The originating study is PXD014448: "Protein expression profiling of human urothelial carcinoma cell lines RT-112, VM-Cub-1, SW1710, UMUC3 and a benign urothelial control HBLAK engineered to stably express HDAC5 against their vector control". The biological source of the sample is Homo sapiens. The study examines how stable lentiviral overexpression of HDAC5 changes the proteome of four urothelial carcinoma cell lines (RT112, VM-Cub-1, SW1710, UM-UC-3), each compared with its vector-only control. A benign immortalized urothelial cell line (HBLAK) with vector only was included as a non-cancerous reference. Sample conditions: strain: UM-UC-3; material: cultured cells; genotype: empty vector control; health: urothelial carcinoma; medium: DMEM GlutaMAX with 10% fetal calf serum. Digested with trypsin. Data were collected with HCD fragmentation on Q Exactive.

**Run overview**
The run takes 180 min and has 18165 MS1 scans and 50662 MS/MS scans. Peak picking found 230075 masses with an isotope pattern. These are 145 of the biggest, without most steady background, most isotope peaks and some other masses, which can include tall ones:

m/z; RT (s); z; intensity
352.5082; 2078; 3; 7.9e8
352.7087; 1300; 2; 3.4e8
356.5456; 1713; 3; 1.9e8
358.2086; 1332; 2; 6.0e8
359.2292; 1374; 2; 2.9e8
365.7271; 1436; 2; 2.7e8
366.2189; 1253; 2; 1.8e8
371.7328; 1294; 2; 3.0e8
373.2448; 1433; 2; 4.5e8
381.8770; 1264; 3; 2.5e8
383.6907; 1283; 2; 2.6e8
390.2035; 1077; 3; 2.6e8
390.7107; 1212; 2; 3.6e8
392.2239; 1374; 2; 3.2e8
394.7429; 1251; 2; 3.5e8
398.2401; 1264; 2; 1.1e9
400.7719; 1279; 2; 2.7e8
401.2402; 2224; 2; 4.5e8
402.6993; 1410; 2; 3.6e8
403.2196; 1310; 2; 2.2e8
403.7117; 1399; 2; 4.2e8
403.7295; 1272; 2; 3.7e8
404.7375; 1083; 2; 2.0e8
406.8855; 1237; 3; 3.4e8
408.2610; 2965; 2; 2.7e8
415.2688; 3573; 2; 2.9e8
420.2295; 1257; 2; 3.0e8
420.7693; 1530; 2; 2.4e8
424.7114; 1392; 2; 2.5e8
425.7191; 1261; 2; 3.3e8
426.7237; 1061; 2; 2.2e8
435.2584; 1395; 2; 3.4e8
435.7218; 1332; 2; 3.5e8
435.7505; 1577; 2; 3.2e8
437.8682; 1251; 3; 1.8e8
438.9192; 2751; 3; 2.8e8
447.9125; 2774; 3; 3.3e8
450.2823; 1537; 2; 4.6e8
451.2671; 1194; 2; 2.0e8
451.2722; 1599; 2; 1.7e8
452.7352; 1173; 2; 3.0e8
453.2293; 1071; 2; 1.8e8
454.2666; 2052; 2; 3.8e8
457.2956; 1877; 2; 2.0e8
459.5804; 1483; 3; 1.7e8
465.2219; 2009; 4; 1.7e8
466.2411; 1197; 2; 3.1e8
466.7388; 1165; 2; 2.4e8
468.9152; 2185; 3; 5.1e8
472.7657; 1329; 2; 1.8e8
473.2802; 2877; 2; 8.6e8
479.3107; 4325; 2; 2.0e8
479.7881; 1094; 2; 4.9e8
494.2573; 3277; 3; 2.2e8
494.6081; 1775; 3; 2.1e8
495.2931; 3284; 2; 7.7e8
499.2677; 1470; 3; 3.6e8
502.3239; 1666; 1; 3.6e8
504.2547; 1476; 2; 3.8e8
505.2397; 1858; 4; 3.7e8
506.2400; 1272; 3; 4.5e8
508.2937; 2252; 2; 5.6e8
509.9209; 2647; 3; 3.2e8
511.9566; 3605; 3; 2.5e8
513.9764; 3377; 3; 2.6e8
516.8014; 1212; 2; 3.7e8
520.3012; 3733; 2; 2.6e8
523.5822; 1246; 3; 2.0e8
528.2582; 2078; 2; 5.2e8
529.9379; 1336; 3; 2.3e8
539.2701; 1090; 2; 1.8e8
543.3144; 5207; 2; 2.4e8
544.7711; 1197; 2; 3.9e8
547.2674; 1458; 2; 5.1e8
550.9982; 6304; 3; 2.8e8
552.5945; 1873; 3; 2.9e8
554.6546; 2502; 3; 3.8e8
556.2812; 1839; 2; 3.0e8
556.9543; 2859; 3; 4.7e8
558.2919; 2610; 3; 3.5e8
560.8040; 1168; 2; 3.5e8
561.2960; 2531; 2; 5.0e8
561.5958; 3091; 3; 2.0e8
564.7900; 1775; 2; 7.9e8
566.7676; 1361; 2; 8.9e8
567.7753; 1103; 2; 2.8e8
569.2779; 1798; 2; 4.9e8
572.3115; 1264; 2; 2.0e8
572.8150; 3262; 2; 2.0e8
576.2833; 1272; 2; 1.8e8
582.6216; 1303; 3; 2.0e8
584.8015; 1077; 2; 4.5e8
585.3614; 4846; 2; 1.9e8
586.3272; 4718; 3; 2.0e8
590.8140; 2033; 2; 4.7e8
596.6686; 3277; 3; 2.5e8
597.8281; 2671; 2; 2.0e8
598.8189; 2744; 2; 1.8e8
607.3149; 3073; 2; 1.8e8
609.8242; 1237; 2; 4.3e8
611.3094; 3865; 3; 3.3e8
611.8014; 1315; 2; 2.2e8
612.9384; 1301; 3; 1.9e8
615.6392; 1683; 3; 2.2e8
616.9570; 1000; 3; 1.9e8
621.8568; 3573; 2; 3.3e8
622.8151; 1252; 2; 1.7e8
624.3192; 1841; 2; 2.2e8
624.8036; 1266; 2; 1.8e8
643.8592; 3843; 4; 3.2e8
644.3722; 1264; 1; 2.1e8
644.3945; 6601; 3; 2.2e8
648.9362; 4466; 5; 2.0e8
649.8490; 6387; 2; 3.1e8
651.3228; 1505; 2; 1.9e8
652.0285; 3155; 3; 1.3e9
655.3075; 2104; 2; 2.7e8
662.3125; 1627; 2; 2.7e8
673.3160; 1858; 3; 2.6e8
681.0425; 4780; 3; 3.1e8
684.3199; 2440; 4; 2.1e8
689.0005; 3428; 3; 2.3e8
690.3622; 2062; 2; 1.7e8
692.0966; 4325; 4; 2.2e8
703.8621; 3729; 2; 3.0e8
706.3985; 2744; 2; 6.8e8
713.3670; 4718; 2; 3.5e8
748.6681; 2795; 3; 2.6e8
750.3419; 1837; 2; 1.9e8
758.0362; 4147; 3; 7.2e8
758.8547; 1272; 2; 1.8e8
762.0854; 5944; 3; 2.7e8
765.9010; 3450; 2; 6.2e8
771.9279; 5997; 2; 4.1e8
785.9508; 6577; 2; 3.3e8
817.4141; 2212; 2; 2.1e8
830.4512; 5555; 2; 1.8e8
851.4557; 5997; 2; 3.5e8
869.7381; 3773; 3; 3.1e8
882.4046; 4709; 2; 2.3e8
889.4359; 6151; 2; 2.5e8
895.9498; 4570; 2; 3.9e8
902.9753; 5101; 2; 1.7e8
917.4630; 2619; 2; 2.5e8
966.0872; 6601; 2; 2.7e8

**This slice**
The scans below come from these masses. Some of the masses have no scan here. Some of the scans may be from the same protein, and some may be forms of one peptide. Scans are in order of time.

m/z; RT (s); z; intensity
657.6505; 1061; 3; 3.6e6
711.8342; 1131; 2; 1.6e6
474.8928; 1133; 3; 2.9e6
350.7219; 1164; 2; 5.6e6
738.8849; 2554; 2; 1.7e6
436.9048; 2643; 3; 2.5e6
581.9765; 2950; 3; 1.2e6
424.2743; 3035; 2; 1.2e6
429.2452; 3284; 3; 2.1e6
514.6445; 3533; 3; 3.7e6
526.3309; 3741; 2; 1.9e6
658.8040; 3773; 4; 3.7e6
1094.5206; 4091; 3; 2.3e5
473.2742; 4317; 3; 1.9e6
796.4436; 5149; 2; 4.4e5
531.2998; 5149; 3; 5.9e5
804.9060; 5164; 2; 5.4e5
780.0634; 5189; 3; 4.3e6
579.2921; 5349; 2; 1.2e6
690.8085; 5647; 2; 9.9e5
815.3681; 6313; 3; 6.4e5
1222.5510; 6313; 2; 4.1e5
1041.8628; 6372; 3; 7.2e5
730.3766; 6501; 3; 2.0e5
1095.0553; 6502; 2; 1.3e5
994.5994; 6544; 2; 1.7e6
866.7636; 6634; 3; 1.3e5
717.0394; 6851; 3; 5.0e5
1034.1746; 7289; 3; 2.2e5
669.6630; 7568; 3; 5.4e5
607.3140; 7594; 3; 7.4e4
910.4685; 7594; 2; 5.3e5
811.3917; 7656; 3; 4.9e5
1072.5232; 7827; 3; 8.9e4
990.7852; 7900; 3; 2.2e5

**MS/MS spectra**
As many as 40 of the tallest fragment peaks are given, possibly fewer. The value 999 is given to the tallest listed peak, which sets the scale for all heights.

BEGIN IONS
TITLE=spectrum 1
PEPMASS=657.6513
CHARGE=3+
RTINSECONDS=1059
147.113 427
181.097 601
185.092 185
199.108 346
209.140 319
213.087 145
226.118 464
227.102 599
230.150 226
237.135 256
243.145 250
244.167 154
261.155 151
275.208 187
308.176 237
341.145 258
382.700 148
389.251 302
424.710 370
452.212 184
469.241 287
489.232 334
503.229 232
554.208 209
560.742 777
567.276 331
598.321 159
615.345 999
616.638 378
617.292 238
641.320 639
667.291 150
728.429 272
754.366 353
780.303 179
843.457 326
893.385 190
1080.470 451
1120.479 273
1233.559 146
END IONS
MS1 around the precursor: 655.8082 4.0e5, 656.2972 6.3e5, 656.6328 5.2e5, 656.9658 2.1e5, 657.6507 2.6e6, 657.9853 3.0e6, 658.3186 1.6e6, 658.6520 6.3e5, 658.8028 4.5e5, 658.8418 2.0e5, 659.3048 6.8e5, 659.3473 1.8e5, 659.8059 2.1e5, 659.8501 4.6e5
Peak assignments: no assignments
Possible identities: no confident match

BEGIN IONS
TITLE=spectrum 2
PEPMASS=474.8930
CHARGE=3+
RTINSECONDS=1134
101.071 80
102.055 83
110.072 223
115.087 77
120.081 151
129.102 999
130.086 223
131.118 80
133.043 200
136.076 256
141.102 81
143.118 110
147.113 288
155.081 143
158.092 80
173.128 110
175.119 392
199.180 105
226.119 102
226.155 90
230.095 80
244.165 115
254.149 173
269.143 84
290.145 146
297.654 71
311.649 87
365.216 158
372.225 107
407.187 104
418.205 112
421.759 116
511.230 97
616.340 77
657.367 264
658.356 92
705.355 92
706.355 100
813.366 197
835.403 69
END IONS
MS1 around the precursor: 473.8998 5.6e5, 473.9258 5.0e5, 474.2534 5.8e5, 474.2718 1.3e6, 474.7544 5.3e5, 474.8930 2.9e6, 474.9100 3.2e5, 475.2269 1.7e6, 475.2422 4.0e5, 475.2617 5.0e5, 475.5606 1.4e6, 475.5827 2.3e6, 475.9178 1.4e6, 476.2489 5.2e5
Peak assignments: 147.11: y1 +K, 813.37: y7, 407.19: y7^2, 511.23: b5, 129.10: y1-H2O, 130.09: y1-NH3, 133.04: a1, 230.10: a2, 254.15: int. PGV, 110.07: immonium H
Possible identities:
1) C(cam)PPGVVPAC(cam)HNSK, good

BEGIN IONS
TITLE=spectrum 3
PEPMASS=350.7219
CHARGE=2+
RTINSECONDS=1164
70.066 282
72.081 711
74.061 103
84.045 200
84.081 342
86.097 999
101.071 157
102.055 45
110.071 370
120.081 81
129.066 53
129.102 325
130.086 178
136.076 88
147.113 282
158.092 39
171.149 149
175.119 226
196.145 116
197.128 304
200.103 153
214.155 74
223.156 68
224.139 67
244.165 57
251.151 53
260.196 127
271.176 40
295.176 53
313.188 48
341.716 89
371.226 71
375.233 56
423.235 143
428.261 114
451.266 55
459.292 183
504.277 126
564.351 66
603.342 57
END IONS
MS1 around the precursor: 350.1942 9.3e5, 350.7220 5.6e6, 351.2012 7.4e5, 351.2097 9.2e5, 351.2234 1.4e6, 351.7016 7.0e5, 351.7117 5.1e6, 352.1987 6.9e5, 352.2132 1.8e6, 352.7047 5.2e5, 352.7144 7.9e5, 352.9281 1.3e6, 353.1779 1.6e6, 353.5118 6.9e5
Peak assignments: 147.11: y1 +K, 459.29: y5, 313.19: b3 +(cam)-LAA, 129.10: y1-H2O, 130.09: y1-NH3, 371.23: y4-NH3, 224.14: b2-H2O, 295.18: b3-H2O, 214.16: a2, 341.72: prec-H2O^2, 84.08: immonium K-NH3, 86.10: immonium L/I
Possible identities:
1) (cam)-LAAAIGK, tentative
2) GAAIIQK, speculative

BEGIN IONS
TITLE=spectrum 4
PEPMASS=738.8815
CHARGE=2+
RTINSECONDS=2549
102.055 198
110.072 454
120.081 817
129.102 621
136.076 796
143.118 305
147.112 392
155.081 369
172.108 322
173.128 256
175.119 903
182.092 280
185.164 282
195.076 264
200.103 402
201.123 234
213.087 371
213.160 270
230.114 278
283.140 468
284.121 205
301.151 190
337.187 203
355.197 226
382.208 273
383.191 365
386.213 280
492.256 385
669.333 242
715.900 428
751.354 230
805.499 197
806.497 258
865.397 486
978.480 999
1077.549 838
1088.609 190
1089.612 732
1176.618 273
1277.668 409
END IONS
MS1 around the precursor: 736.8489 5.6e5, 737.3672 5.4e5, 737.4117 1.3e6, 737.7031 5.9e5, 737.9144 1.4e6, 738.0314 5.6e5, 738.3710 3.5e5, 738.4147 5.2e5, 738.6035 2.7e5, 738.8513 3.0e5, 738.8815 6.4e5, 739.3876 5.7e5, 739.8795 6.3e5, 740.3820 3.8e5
Peak assignments: 175.12: y1 +R, 492.26: y4 +GPY, 751.35: y6 +C(cam)V, 865.40: y7 +N, 978.48: y8 +L, 1077.55: y9 +V, 1176.62: y10 +V, 1277.67: y11 +T, 200.10: b2 +QA, 301.15: b3 +T, 182.09: b2-H2O, 283.14: b3-H2O, 284.12: b3-NH3, 382.21: b4-H2O, 383.19: b4-NH3, 172.11: a2, 155.08: int. GP, 173.13: int. TV-CO, 185.16: int. VL-CO, 201.12: int. TV, 213.16: int. VL, 136.08: immonium Y
Possible identities:
1) QATVVLNC(cam)VGPYR, good

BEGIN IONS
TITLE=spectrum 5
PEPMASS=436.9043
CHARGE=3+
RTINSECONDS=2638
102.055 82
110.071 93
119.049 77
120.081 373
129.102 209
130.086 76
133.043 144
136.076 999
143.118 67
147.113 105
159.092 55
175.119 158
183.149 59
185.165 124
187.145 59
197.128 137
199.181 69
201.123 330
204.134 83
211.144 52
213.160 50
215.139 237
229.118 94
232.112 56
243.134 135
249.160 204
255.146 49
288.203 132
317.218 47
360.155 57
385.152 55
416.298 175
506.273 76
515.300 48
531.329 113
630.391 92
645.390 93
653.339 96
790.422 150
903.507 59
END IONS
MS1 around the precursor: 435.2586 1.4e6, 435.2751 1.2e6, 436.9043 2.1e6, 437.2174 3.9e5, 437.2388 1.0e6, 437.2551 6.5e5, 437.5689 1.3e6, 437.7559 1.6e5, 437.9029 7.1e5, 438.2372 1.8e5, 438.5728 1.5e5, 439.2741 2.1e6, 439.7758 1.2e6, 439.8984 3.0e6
Peak assignments: 147.11: y1 +K, 416.30: y3 +LR, 531.33: y4 +D, 630.39: y5 +V, 790.42: y6 +C(cam), 903.51: y7 +L, 129.10: y1-H2O, 130.09: y1-NH3, 249.16: a2, 102.06: immonium E, 133.04: immonium C(cam), 136.08: immonium Y
Possible identities:
1) YLELC(cam)VDLRK, firm

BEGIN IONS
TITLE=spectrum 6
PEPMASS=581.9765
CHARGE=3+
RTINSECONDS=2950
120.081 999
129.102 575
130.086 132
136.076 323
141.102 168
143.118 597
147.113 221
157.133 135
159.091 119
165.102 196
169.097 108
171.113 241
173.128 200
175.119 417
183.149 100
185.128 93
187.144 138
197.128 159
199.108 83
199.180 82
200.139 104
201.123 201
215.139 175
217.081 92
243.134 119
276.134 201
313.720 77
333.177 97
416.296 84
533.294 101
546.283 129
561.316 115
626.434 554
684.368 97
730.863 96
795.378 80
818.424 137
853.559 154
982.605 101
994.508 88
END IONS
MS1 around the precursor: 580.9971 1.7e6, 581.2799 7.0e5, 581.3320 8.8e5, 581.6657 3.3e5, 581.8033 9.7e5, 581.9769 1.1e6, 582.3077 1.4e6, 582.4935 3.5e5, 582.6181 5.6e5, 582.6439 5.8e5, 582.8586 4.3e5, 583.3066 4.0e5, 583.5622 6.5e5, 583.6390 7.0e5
Peak assignments: 147.11: y1 +K, 333.18: y3 +AD, 533.29: y5 +SL, 818.42: y8 +GDL, 200.14: b2 +AK, 684.37: b7, 129.10: y1-H2O, 130.09: y1-NH3
Possible identities:
1) AKLDGAQLEGDLSLADK, good
Further peaks fit a co-eluting peptide: AVFQANQENLPILKR [z=3] - 171.11: b2, 175.12: y1, 416.30: y3, 626.43: y5, 853.56: y7, 982.61: y8

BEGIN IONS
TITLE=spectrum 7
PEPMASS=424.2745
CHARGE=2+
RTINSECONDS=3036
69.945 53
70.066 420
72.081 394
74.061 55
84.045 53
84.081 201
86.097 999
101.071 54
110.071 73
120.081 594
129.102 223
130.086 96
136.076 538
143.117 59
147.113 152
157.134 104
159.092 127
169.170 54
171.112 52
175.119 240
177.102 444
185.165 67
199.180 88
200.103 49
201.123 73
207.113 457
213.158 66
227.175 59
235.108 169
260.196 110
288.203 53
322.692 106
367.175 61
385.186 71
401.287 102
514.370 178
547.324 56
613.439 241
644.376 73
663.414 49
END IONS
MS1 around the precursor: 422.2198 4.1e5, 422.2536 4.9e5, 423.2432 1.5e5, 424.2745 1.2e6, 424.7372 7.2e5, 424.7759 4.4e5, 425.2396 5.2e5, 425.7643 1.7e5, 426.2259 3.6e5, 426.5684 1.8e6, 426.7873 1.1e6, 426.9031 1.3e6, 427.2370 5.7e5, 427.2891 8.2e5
Peak assignments: 175.12: y1 +R, 288.20: y2 +L, 401.29: y3 +L, 514.37: y4 +L, 613.44: y5 +V, 235.11: b2 +AY, 207.11: a2, 185.17: int. VL-CO, 199.18: int. LL-CO, 213.16: int. VL, 227.18: int. LL, 72.08: immonium V, 86.10: immonium L/I, 136.08: immonium Y
Possible identities:
1) AYVLLLR, firm

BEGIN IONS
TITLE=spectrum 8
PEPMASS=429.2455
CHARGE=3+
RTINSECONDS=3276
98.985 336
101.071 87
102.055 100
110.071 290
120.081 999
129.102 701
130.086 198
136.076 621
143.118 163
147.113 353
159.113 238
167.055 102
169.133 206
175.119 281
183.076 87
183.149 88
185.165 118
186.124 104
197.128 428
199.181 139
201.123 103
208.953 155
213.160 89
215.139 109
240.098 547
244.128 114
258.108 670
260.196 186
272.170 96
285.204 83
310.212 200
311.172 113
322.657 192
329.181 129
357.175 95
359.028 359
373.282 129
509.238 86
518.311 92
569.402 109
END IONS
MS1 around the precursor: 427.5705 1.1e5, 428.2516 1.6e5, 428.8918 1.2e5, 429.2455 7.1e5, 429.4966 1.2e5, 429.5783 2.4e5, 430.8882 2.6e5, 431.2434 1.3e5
Peak assignments: 147.11: y1 +K, 260.20: y2 +L, 373.28: y3 +I, 569.40: y5 +PV, 285.20: y5^2, 129.10: y1-H2O, 130.09: y1-NH3, 310.21: int. PVI, 120.08: immonium F, 136.08: immonium Y
Possible identities:
1) YKDYFPVILK, good

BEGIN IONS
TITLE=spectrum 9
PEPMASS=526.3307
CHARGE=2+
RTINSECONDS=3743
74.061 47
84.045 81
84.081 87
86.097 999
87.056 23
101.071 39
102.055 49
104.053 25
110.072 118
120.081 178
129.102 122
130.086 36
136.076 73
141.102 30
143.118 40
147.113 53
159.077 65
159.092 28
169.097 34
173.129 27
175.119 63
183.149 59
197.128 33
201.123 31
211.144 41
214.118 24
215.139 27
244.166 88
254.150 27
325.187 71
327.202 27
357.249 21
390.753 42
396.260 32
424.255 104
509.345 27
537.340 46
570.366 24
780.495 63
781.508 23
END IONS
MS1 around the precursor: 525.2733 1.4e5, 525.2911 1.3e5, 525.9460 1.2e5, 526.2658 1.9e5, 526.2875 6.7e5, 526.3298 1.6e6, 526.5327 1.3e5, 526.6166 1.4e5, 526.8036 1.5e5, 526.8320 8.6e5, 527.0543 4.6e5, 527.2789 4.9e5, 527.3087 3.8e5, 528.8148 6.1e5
Peak assignments: 147.11: y1 +K, 244.17: y2 +P, 357.25: y3 +L, 570.37: y5 +NV, 780.50: y7 +PL, 390.75: y7^2, 159.08: b2 +TG, 129.10: y1-H2O, 130.09: y1-NH3, 254.15: b3-H2O, 74.06: a1, 183.15: int. IP-CO, 211.14: int. IP, 214.12: int. NV, 325.19: int. PLN, 327.20: int. LNV, 424.26: int. PLNV, 537.34: int. PLNVL, 84.08: immonium K-NH3, 86.10: immonium L/I, 87.06: immonium N
Possible identities:
1) TGIPLNVLPK, firm

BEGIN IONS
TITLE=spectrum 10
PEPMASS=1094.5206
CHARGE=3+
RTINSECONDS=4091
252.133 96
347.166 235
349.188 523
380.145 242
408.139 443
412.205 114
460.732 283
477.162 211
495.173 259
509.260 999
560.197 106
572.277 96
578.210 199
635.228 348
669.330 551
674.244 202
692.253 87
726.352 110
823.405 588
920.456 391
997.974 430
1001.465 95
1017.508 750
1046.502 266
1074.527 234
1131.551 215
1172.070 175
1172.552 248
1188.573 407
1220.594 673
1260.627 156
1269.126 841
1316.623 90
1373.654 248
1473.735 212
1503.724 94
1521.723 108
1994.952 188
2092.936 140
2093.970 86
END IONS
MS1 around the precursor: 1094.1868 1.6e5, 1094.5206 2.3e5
Peak assignments: no assignments
Possible identities: none found

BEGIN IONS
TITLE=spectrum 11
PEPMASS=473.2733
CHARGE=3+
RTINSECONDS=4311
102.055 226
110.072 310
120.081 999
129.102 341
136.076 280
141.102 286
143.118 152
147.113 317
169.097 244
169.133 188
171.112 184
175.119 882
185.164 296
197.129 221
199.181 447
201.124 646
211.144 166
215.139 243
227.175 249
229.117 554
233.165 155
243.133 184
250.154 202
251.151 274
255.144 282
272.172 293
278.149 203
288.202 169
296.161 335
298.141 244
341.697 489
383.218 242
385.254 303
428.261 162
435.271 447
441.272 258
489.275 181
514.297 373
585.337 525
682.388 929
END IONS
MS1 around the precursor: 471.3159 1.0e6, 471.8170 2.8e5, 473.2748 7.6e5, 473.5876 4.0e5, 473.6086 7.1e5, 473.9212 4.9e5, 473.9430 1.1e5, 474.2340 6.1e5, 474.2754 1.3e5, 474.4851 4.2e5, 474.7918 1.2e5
Peak assignments: 175.12: y1 +R, 272.17: y2 +P, 385.25: y3 +I, 514.30: y4 +E, 585.34: y5 +A, 682.39: y6 +P, 341.70: y6^2, 489.28: y9^2 +PPT, 229.12: b2 +VE, 441.27: b4 +LV, 255.14: y2-NH3, 383.22: y7-H2O^2, 201.12: a2, 141.10: int. PA-CO, 169.10: int. PA, 169.13: int. VP-CO, 197.13: int. VP, 211.14: int. IP, 215.14: int. EL-CO, 243.13: int. EL, 278.15: int. PPT-H2O, 296.16: int. PPT, 298.14: int. PAE, 102.06: immonium E
Possible identities:
1) VELVPPTPAEIPR, firm

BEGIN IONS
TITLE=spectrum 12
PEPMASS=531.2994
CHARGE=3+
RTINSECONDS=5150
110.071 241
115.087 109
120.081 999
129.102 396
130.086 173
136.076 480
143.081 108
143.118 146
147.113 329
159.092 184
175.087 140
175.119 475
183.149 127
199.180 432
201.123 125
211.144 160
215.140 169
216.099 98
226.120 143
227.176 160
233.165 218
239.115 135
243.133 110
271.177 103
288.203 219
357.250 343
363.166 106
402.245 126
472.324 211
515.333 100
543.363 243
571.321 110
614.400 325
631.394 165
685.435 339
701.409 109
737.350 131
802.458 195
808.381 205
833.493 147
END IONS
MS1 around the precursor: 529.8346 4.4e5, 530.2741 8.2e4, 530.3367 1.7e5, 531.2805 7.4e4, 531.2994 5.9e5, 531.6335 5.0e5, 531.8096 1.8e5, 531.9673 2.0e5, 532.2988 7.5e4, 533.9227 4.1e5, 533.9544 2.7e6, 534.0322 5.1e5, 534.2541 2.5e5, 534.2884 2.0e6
Peak assignments: 175.12: y1 +R, 288.20: y2 +L, 472.32: y4 +AI, 543.36: y5 +A, 614.40: y6 +A, 685.44: y7 +A, 243.13: b2 +LE, 737.35: b7, 808.38: b8 +A, 271.18: y2-NH3, 215.14: a2, 226.12: int. PGA
Possible identities:
1) LEQPDPGAVAAAAILR, firm
Further peaks fit a co-eluting peptide: FLTWILNR [z=2] - 402.25: y3, 515.33: y4, 701.41: y5, 802.46: y6

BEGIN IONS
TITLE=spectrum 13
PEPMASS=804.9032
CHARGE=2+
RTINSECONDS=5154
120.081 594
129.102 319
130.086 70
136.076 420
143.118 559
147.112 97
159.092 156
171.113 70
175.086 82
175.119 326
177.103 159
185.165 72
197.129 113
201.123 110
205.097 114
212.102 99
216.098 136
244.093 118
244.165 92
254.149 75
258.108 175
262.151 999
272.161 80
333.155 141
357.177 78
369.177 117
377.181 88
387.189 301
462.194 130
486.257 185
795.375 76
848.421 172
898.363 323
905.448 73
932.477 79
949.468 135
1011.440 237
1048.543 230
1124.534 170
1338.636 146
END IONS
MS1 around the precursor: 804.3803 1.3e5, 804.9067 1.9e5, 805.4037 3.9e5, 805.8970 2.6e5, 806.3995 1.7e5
Peak assignments: 175.12: y1 +R, 262.15: y2 +S, 377.18: y3 +N(deam), 848.42: y7, 949.47: y8 +T, 1048.54: y9 +V, 205.10: b2 +GF, 333.16: b3 +Q, 462.19: b4 +E, 177.10: a2, 201.12: int. VT, 212.10: int. PN, 258.11: int. QE, 357.18: int. QEV, 120.08: immonium F
Possible identities:
1) GFQEVVTPNIFN(deam)SR, firm

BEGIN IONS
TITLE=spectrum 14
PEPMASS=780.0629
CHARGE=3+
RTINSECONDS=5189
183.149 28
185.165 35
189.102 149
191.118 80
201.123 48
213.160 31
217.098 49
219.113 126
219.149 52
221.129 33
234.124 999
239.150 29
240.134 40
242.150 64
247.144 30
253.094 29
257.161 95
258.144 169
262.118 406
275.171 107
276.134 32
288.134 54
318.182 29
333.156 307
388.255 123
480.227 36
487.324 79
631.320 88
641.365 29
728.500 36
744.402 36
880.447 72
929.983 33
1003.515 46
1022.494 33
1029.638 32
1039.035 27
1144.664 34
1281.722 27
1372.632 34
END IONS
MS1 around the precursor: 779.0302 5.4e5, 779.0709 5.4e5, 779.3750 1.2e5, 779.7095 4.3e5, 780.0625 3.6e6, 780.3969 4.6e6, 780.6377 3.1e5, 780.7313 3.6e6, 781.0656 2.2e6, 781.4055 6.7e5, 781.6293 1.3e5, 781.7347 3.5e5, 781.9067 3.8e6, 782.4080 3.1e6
Peak assignments: 275.17: y2 +QK, 388.26: y3 +I, 487.32: y4 +V, 728.50: y6 +KI, 1029.64: y9 +SVD, 1144.66: y10 +D, 1281.72: y11 +H, 641.37: y11^2, 880.45: y15^2, 929.98: y16^2 +V, 1003.52: y17^2 +F, 1039.04: y18^2 +A, 262.12: b2 +(cam)-GF, 333.16: b3 +A, 480.23: b4 +F, 257.16: y2-H2O, 258.14: y2-NH3, 234.12: a2, 185.17: int. IV-CO, 191.12: int. FA-CO, 201.12: int. VT, 213.16: int. IV, 219.11: int. FA, 219.15: int. FV-CO, 242.15: int. IQ, 247.14: int. FV, 253.09: int. DH, 318.18: int. AFV
Possible identities:
1) (cam)-GFAFVTFDDHDSVDKIVIQK, fair

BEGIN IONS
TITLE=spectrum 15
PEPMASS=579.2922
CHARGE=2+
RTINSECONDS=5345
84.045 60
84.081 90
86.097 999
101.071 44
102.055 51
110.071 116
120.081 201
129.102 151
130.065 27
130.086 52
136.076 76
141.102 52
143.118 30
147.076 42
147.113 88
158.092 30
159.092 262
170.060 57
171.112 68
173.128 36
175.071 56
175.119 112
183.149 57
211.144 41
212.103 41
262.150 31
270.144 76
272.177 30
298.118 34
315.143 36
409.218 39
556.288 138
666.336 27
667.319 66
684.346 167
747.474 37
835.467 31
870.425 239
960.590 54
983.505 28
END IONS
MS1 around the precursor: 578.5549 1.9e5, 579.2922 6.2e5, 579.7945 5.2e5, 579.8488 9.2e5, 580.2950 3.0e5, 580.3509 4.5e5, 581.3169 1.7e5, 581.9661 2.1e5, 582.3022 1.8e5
Peak assignments: 175.12: y1 +R, 262.15: y2 +S, 409.22: y3 +F, 556.29: y4 +F, 684.35: y5 +Q, 870.43: y6 +W, 983.51: y7 +I, 175.07: b2 +SS, 158.09: y1-NH3, 666.34: y5-H2O, 667.32: y5-NH3, 270.14: b3-H2O, 147.08: a2, 315.14: int. WQ, 84.05: immonium Q-NH3, 86.10: immonium L/I, 101.07: immonium Q, 120.08: immonium F, 159.09: immonium W
Possible identities:
1) SSIWQFFSR, firm

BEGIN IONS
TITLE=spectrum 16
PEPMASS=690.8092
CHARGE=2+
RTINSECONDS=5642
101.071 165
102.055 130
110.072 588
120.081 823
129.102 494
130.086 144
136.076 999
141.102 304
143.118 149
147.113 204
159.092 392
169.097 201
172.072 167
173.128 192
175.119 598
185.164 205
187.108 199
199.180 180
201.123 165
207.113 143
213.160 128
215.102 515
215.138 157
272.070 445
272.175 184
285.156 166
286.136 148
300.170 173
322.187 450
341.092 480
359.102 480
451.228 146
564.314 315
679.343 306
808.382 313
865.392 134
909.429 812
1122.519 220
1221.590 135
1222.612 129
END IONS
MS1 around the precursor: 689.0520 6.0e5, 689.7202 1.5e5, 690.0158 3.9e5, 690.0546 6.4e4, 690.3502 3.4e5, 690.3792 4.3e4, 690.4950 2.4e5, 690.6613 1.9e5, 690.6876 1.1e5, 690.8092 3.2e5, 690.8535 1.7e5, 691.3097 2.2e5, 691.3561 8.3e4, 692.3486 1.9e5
Peak assignments: 175.12: y1 +R, 322.19: y2 +F, 451.23: y3 +E, 564.31: y4 +L, 679.34: y5 +D, 808.38: y6 +E, 909.43: y7 +T, 272.07: b2 +C(cam)Q(-nh3), 359.10: b3 +S, 341.09: b3-H2O, 173.13: int. SL-CO, 201.12: int. SL, 215.14: int. LT, 102.06: immonium E, 120.08: immonium F
Possible identities:
1) C(cam)Q(-nh3)SLTEDLEFR, fair

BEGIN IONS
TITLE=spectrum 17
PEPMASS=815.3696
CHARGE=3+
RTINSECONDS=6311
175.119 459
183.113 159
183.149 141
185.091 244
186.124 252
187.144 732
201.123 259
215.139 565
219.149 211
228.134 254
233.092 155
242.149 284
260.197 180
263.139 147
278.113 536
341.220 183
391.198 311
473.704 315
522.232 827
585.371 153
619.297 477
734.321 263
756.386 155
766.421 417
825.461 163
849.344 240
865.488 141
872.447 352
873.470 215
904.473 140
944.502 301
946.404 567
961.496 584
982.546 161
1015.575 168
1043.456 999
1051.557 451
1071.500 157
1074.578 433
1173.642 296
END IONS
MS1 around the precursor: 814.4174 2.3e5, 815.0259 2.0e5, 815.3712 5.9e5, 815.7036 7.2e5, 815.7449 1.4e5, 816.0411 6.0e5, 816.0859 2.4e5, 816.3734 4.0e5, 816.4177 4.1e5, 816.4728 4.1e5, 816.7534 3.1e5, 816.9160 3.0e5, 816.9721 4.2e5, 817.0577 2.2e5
Peak assignments: 175.12: y1 +R, 619.30: y5, 734.32: y6 +D, 849.34: y7 +D, 946.40: y8 +P, 473.70: y8^2, 1043.46: y9 +P, 522.23: y9^2, 278.11: b2 +YN, 391.20: b3 +L
Possible identities:
1) YNLSPSIFFC(cam)ATPPDDGNLC(cam)R, good

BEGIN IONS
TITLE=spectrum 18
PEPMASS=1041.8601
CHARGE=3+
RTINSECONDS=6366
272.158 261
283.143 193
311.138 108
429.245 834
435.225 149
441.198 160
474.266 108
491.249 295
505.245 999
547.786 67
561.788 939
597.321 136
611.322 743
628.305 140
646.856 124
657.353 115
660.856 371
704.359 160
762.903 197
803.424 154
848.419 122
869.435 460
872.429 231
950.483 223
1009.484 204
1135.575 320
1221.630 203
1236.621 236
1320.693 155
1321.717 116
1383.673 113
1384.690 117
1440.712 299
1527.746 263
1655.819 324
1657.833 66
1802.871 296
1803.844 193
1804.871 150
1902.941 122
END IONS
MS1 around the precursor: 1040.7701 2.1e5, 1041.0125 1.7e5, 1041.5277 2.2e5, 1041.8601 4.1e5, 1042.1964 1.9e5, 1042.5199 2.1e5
Peak assignments: no assignments
Possible identities: unknown

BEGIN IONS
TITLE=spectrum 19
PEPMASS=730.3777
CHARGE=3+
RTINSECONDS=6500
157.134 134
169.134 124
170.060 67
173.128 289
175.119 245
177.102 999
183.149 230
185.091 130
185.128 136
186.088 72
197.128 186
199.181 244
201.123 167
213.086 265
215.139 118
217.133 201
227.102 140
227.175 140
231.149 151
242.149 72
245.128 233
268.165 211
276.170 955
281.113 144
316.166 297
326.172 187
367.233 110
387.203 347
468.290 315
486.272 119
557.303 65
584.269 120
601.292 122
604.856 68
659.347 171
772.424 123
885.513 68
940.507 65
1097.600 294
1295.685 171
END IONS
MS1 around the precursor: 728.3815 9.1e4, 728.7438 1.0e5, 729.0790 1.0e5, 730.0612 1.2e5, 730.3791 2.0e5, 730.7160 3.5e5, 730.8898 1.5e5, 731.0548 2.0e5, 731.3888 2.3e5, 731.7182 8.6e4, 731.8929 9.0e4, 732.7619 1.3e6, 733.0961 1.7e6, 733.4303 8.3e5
Peak assignments: 175.12: y1 +R, 659.35: y5, 772.42: y6 +I, 885.51: y7 +L, 1097.60: y9 +PD, 601.29: b6, 584.27: b6-NH3
Possible identities:
1) QSSANLLC(cam)FAPDLIINEQR, good

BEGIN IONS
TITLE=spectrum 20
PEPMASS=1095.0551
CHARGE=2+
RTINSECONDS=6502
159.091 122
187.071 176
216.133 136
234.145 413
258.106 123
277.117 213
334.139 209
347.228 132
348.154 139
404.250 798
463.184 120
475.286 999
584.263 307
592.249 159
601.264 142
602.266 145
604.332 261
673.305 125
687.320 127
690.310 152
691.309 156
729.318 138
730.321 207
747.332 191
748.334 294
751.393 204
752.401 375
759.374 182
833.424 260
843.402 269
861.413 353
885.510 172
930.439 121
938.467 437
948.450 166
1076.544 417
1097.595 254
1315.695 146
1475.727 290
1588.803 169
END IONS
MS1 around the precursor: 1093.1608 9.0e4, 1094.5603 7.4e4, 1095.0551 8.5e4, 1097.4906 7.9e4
Peak assignments: 885.51: y7, 1097.60: y9 +PD, 1315.70: y11 +FA, 1475.73: y12 +C(cam), 1588.80: y13 +L, 584.26: b6-NH3
Possible identities:
1) QSSANLLC(cam)FAPDLIINEQR, good

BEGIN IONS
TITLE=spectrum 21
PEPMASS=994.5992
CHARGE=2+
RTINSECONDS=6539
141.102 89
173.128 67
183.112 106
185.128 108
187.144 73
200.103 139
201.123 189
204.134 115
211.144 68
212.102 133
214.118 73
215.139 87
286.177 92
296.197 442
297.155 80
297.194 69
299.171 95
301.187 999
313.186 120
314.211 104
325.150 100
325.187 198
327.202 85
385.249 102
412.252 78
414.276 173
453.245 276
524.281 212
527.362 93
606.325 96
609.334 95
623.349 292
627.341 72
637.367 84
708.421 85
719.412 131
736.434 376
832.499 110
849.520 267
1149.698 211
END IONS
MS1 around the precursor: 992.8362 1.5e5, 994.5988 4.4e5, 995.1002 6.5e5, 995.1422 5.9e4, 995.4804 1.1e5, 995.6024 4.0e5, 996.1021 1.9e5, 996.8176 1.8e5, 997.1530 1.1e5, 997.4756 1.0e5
Peak assignments: 719.41: y6, 185.13: b2 +AL, 327.20: b4 +AA
Possible identities:
1) ALAAVSLSLALASVTIRSSR as its M+2 isotope, tentative

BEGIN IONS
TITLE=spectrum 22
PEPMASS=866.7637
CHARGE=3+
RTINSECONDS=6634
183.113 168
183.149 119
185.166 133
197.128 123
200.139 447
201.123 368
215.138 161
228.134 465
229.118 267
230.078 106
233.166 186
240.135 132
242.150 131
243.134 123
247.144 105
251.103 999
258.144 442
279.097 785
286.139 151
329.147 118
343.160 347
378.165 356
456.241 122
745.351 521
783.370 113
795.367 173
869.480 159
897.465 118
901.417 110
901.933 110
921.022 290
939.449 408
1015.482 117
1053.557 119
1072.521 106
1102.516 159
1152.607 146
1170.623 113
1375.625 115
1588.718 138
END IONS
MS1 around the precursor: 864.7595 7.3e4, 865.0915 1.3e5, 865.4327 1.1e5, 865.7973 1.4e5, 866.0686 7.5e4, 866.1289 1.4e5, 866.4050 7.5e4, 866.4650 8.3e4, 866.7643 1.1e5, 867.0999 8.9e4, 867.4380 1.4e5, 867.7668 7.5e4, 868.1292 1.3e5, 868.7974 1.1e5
Peak assignments: 745.35: y7, 939.45: y8 +H(cam), 1102.52: y9 +Y, 1375.63: y11 +C(cam)L, 1588.72: y13 +VN, 901.42: y15^2 +NV, 1015.48: y17^2 +LD, 229.12: b2 +LD, 456.24: b4 +IN, 201.12: a2, 329.15: int. DNV, 343.16: int. DIN
Possible identities:
1) LDINLLDNVVNC(cam)LYH(cam)GEGAQQR, tentative

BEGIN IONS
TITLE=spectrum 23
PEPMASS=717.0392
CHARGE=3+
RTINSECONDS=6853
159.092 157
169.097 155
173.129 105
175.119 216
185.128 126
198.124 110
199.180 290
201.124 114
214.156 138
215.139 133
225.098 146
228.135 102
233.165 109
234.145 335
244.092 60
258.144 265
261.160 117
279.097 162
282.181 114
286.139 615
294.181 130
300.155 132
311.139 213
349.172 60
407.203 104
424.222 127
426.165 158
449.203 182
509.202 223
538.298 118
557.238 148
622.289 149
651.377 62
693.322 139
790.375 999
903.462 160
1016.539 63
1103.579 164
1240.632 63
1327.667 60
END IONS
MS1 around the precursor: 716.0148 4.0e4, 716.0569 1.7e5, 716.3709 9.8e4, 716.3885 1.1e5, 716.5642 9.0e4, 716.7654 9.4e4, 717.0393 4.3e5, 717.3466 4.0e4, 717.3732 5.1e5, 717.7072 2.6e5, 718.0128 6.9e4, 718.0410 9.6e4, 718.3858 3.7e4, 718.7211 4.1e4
Peak assignments: 234.15: y2 +SK, 349.17: y3 +D, 509.20: y4 +C(cam), 622.29: y5 +L, 693.32: y6 +A, 790.38: y7 +P, 903.46: y8 +L, 1016.54: y9 +L, 1103.58: y10 +S, 1240.63: y11 +H, 1327.67: y12 +S, 286.14: b2 +(cam)-LD, 449.20: b3 +Y, 258.14: a2, 169.10: int. PA, 173.13: int. LS-CO, 185.13: int. AL, 201.12: int. LS, 225.10: int. SH, 233.17: int. FL-CO, 261.16: int. FL, 279.10: int. DY, 282.18: int. LPA, 311.14: int. YF, 424.22: int. YFL, 426.17: int. DYF, 557.24: int. PALC(cam)D
Possible identities:
1) (cam)-LDYFLLSHSLLPALC(cam)DSK, fair

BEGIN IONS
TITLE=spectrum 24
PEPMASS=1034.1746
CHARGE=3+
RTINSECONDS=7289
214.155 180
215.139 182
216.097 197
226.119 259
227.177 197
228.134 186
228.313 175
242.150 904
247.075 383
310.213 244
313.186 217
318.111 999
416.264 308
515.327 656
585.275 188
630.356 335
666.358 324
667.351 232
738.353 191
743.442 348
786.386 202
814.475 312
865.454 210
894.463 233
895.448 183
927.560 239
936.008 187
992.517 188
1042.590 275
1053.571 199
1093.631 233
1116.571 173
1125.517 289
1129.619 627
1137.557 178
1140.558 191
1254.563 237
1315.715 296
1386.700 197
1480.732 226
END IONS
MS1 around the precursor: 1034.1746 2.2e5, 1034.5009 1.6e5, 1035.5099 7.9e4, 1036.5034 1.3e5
Peak assignments: 416.26: y3 +IQR, 515.33: y4 +V, 630.36: y5 +D, 743.44: y6 +L, 814.48: y7 +A, 927.56: y8 +L, 1042.59: y9 +D, 1129.62: y10 +S, 1315.72: y11 +W, 242.15: b3 +AAV, 313.19: b4 +A, 214.16: a3
Possible identities:
1) AAVALDFDYEHNC(cam)LYWSDLALDVIQR as its M+3 isotope, good
2) AAVALDFDYEHN(deam)C(cam)LYWSDLALDVIQR as its M+2 isotope, speculative

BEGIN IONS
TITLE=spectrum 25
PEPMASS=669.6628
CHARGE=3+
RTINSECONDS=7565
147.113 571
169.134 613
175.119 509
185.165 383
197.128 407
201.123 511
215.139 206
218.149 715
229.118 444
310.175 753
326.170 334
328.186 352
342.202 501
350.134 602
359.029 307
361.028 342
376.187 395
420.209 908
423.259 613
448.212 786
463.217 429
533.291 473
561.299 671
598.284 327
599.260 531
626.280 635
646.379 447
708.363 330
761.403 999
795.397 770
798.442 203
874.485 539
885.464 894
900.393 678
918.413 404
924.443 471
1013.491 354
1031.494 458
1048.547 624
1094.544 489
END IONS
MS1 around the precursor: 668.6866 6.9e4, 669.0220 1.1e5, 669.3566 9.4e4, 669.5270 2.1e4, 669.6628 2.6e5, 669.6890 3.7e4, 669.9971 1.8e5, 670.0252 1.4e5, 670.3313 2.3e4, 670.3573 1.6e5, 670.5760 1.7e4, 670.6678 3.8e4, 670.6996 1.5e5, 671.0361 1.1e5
Peak assignments: 147.11: y1 +K, 310.18: y2 +Y, 423.26: y3 +L, 798.44: y6 +DFL, 885.46: y7 +S, 1048.55: y8 +Y, 626.28: b7, 1031.49: y8-NH3, 598.28: a7, 326.17: int. PVE, 350.13: int. SDF, 376.19: int. DFL, 463.22: int. SDFL
Possible identities:
1) N(deam)GPVEGAFSVYSDFLLYK, fair

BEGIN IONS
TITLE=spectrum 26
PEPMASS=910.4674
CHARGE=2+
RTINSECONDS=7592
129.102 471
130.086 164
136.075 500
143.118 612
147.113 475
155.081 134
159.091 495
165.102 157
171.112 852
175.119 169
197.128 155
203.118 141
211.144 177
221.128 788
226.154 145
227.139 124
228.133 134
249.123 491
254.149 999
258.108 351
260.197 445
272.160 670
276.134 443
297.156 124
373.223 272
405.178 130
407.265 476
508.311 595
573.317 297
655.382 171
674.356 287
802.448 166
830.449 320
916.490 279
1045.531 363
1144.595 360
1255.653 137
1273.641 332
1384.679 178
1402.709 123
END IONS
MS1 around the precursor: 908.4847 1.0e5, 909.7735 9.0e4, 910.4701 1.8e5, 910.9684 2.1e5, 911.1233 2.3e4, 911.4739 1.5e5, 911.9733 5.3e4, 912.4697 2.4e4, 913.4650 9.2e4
Peak assignments: 147.11: y1 +K, 260.20: y2 +L, 407.27: y3 +F, 508.31: y4 +T, 655.38: y5 +F, 802.45: y6 +F, 916.49: y7 +N, 1045.53: y8 +E, 1144.60: y9 +V, 1273.64: y10 +E, 171.11: b2 +GL, 272.16: b3 +T, 129.10: y1-H2O, 130.09: y1-NH3, 1384.68: y11-NH3, 254.15: b3-H2O, 143.12: a2, 221.13: int. TF-CO, 249.12: int. TF, 258.11: int. QE, 276.13: int. FQ, 405.18: int. FQE
Possible identities:
1) GLTFQEVENFFTFLK, firm

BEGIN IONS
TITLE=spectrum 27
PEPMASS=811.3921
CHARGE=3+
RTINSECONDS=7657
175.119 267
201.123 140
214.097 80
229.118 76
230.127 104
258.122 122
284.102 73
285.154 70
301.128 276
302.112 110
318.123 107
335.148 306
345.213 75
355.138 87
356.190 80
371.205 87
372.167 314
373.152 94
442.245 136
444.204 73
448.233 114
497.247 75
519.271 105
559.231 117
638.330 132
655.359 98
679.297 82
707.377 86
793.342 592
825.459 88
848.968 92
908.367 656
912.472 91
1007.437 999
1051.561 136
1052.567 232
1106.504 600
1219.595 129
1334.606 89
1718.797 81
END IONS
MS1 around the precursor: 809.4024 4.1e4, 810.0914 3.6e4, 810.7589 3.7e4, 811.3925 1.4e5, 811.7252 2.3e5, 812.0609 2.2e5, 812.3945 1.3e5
Peak assignments: 175.12: y1 +R, 335.15: y2 +C(cam), 448.23: y3 +I, 519.27: y4 +A, 679.30: y5 +C(cam), 793.34: y6 +N, 908.37: y7 +D, 1007.44: y8 +V, 1106.50: y9 +V, 1219.60: y10 +I, 1334.61: y11 +D, 301.13: b2 +WN, 372.17: b3 +A, 655.36: b6 +VAL, 912.47: b8 +WA, 318.12: y2-NH3, 284.10: b2-NH3, 355.14: b3-NH3, 638.33: b6-NH3, 201.12: int. DI-CO, 229.12: int. DI, 230.13: int. WA-CO, 258.12: int. WA, 285.15: int. NAV, 302.11: int. WD, 356.19: int. NAVA, 371.21: int. ALW, 373.15: int. AWD, 442.25: int. ALWA, 444.20: int. WAW, 559.23: int. WAWD
Possible identities:
1) WNAVALWAWDIVVDNC(cam)AIC(cam)R, firm

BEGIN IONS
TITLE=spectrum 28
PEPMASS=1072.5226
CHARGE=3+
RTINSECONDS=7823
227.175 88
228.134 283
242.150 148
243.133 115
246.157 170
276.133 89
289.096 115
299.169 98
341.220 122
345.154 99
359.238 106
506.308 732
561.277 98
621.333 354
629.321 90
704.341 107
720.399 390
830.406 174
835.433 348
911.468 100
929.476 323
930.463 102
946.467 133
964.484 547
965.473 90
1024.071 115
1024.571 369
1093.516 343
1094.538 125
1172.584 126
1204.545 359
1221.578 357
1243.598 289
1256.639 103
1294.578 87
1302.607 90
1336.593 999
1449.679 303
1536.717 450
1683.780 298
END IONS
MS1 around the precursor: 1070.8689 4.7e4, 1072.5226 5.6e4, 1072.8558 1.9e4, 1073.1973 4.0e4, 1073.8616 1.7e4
Peak assignments: 246.16: y2 +AR, 359.24: y3 +L, 506.31: y4 +F, 621.33: y5 +D, 720.40: y6 +V, 835.43: y7 +D, 964.48: y8 +E, 1093.52: y9 +E, 1221.58: y10 +Q, 1336.59: y11 +D, 1449.68: y12 +I, 1536.72: y13 +S, 1683.78: y14 +F, 830.41: b7, 929.48: b8 +V, 946.47: y8-H2O, 1204.55: y10-NH3, 911.47: b8-H2O, 228.13: int. QV, 242.15: int. LQ, 276.13: int. AGF, 289.10: int. C(cam)Q, 341.22: int. QVL
Possible identities:
1) LVESLC(cam)QVLQSAGFFSIDQEEDVDFLAR, firm

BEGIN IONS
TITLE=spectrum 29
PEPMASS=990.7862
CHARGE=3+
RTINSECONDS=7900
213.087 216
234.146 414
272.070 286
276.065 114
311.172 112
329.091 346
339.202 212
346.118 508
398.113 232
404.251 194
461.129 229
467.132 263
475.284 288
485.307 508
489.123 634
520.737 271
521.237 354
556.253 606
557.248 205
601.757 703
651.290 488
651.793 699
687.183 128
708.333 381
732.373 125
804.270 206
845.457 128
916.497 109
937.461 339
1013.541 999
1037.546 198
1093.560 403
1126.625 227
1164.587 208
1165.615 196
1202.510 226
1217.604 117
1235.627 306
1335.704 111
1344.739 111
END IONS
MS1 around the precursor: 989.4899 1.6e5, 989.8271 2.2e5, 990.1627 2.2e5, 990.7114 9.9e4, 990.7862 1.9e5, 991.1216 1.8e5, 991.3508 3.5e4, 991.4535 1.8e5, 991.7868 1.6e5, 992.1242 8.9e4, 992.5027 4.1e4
Peak assignments: 485.31: y4, 732.37: y6 +SC(cam), 845.46: y7 +L, 916.50: y8 +A, 1013.54: y9 +P, 1126.63: y10 +L, 272.07: b2 +(pyro)-QC(cam), 329.09: b3 +G, 489.12: b4 +C(cam), 804.27: b7 +SEV, 937.46: y16-NH3^2, 687.18: b6-H2O, 461.13: a4, 339.20: int. PLQ
Possible identities:
1) (pyro)-QC(cam)GC(cam)SEVYLDC(cam)LQTFLPALSC(cam)PLQK, good

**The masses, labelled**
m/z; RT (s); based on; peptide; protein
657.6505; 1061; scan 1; not assigned; -
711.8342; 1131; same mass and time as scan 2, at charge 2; C(cam)PPGVVPAC(cam)HNSK; FASN
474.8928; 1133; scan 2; C(cam)PPGVVPAC(cam)HNSK; FASN
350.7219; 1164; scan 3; (cam)-LAAAIGK (only a guess); ANKRD20A8P, if the peptide is right
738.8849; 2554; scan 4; QATVVLNC(cam)VGPYR; SCCPDH
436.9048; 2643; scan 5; YLELC(cam)VDLRK; EIF3A
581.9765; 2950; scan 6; AKLDGAQLEGDLSLADK; AHNAK2
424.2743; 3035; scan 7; AYVLLLR; TIMELESS
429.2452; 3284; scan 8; YKDYFPVILK; MAGEC2
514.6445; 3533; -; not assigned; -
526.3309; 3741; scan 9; TGIPLNVLPK; LTV1
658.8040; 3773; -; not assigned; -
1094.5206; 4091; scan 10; not assigned; -
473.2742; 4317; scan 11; VELVPPTPAEIPR; ATP5MG (or a close relative)
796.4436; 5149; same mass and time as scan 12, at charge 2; LEQPDPGAVAAAAILR; TKFC
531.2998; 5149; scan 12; LEQPDPGAVAAAAILR; TKFC
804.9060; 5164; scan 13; GFQEVVTPNIFN(deam)SR; TARS1
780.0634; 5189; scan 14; (cam)-GFAFVTFDDHDSVDKIVIQK (uncertain); HNRNPA1 (or a close relative), if the peptide is right
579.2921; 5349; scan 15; SSIWQFFSR; SPAG9
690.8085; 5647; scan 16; C(cam)Q(-nh3)SLTEDLEFR (uncertain); LMNB1, if the peptide is right
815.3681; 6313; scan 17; YNLSPSIFFC(cam)ATPPDDGNLC(cam)R; SORD
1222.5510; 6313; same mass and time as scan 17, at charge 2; YNLSPSIFFC(cam)ATPPDDGNLC(cam)R; SORD
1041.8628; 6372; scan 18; not assigned; -
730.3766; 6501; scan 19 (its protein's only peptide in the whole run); QSSANLLC(cam)FAPDLIINEQR; NR3C1 (rests on one peptide)
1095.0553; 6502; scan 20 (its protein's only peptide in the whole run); QSSANLLC(cam)FAPDLIINEQR; NR3C1 (rests on one peptide)
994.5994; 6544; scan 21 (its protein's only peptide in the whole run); ALAAVSLSLALASVTIRSSR as its M+2 isotope (uncertain); NUDT9, if the peptide is right (rests on one peptide)
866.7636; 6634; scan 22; LDINLLDNVVNC(cam)LYH(cam)GEGAQQR (only a guess); XPO1, if the peptide is right
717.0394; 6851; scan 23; (cam)-LDYFLLSHSLLPALC(cam)DSK (uncertain); APEX1, if the peptide is right
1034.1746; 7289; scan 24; AAVALDFDYEHNC(cam)LYWSDLALDVIQR as its M+3 isotope; SORL1
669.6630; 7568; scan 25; N(deam)GPVEGAFSVYSDFLLYK (uncertain); CTSB, if the peptide is right
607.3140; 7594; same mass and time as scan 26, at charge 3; GLTFQEVENFFTFLK; MICU1
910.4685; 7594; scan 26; GLTFQEVENFFTFLK; MICU1
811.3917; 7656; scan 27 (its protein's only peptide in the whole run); WNAVALWAWDIVVDNC(cam)AIC(cam)R; RBX1 (rests on one peptide)
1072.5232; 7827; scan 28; LVESLC(cam)QVLQSAGFFSIDQEEDVDFLAR; XPOT
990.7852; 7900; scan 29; (pyro)-QC(cam)GC(cam)SEVYLDC(cam)LQTFLPALSC(cam)PLQK; XPOT

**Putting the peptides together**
- Scans 28 and 29: 2 peptides of Exportin-T (XPOT, O43592). These scans cover residues 263-290 and 673-697 of its 962 residues.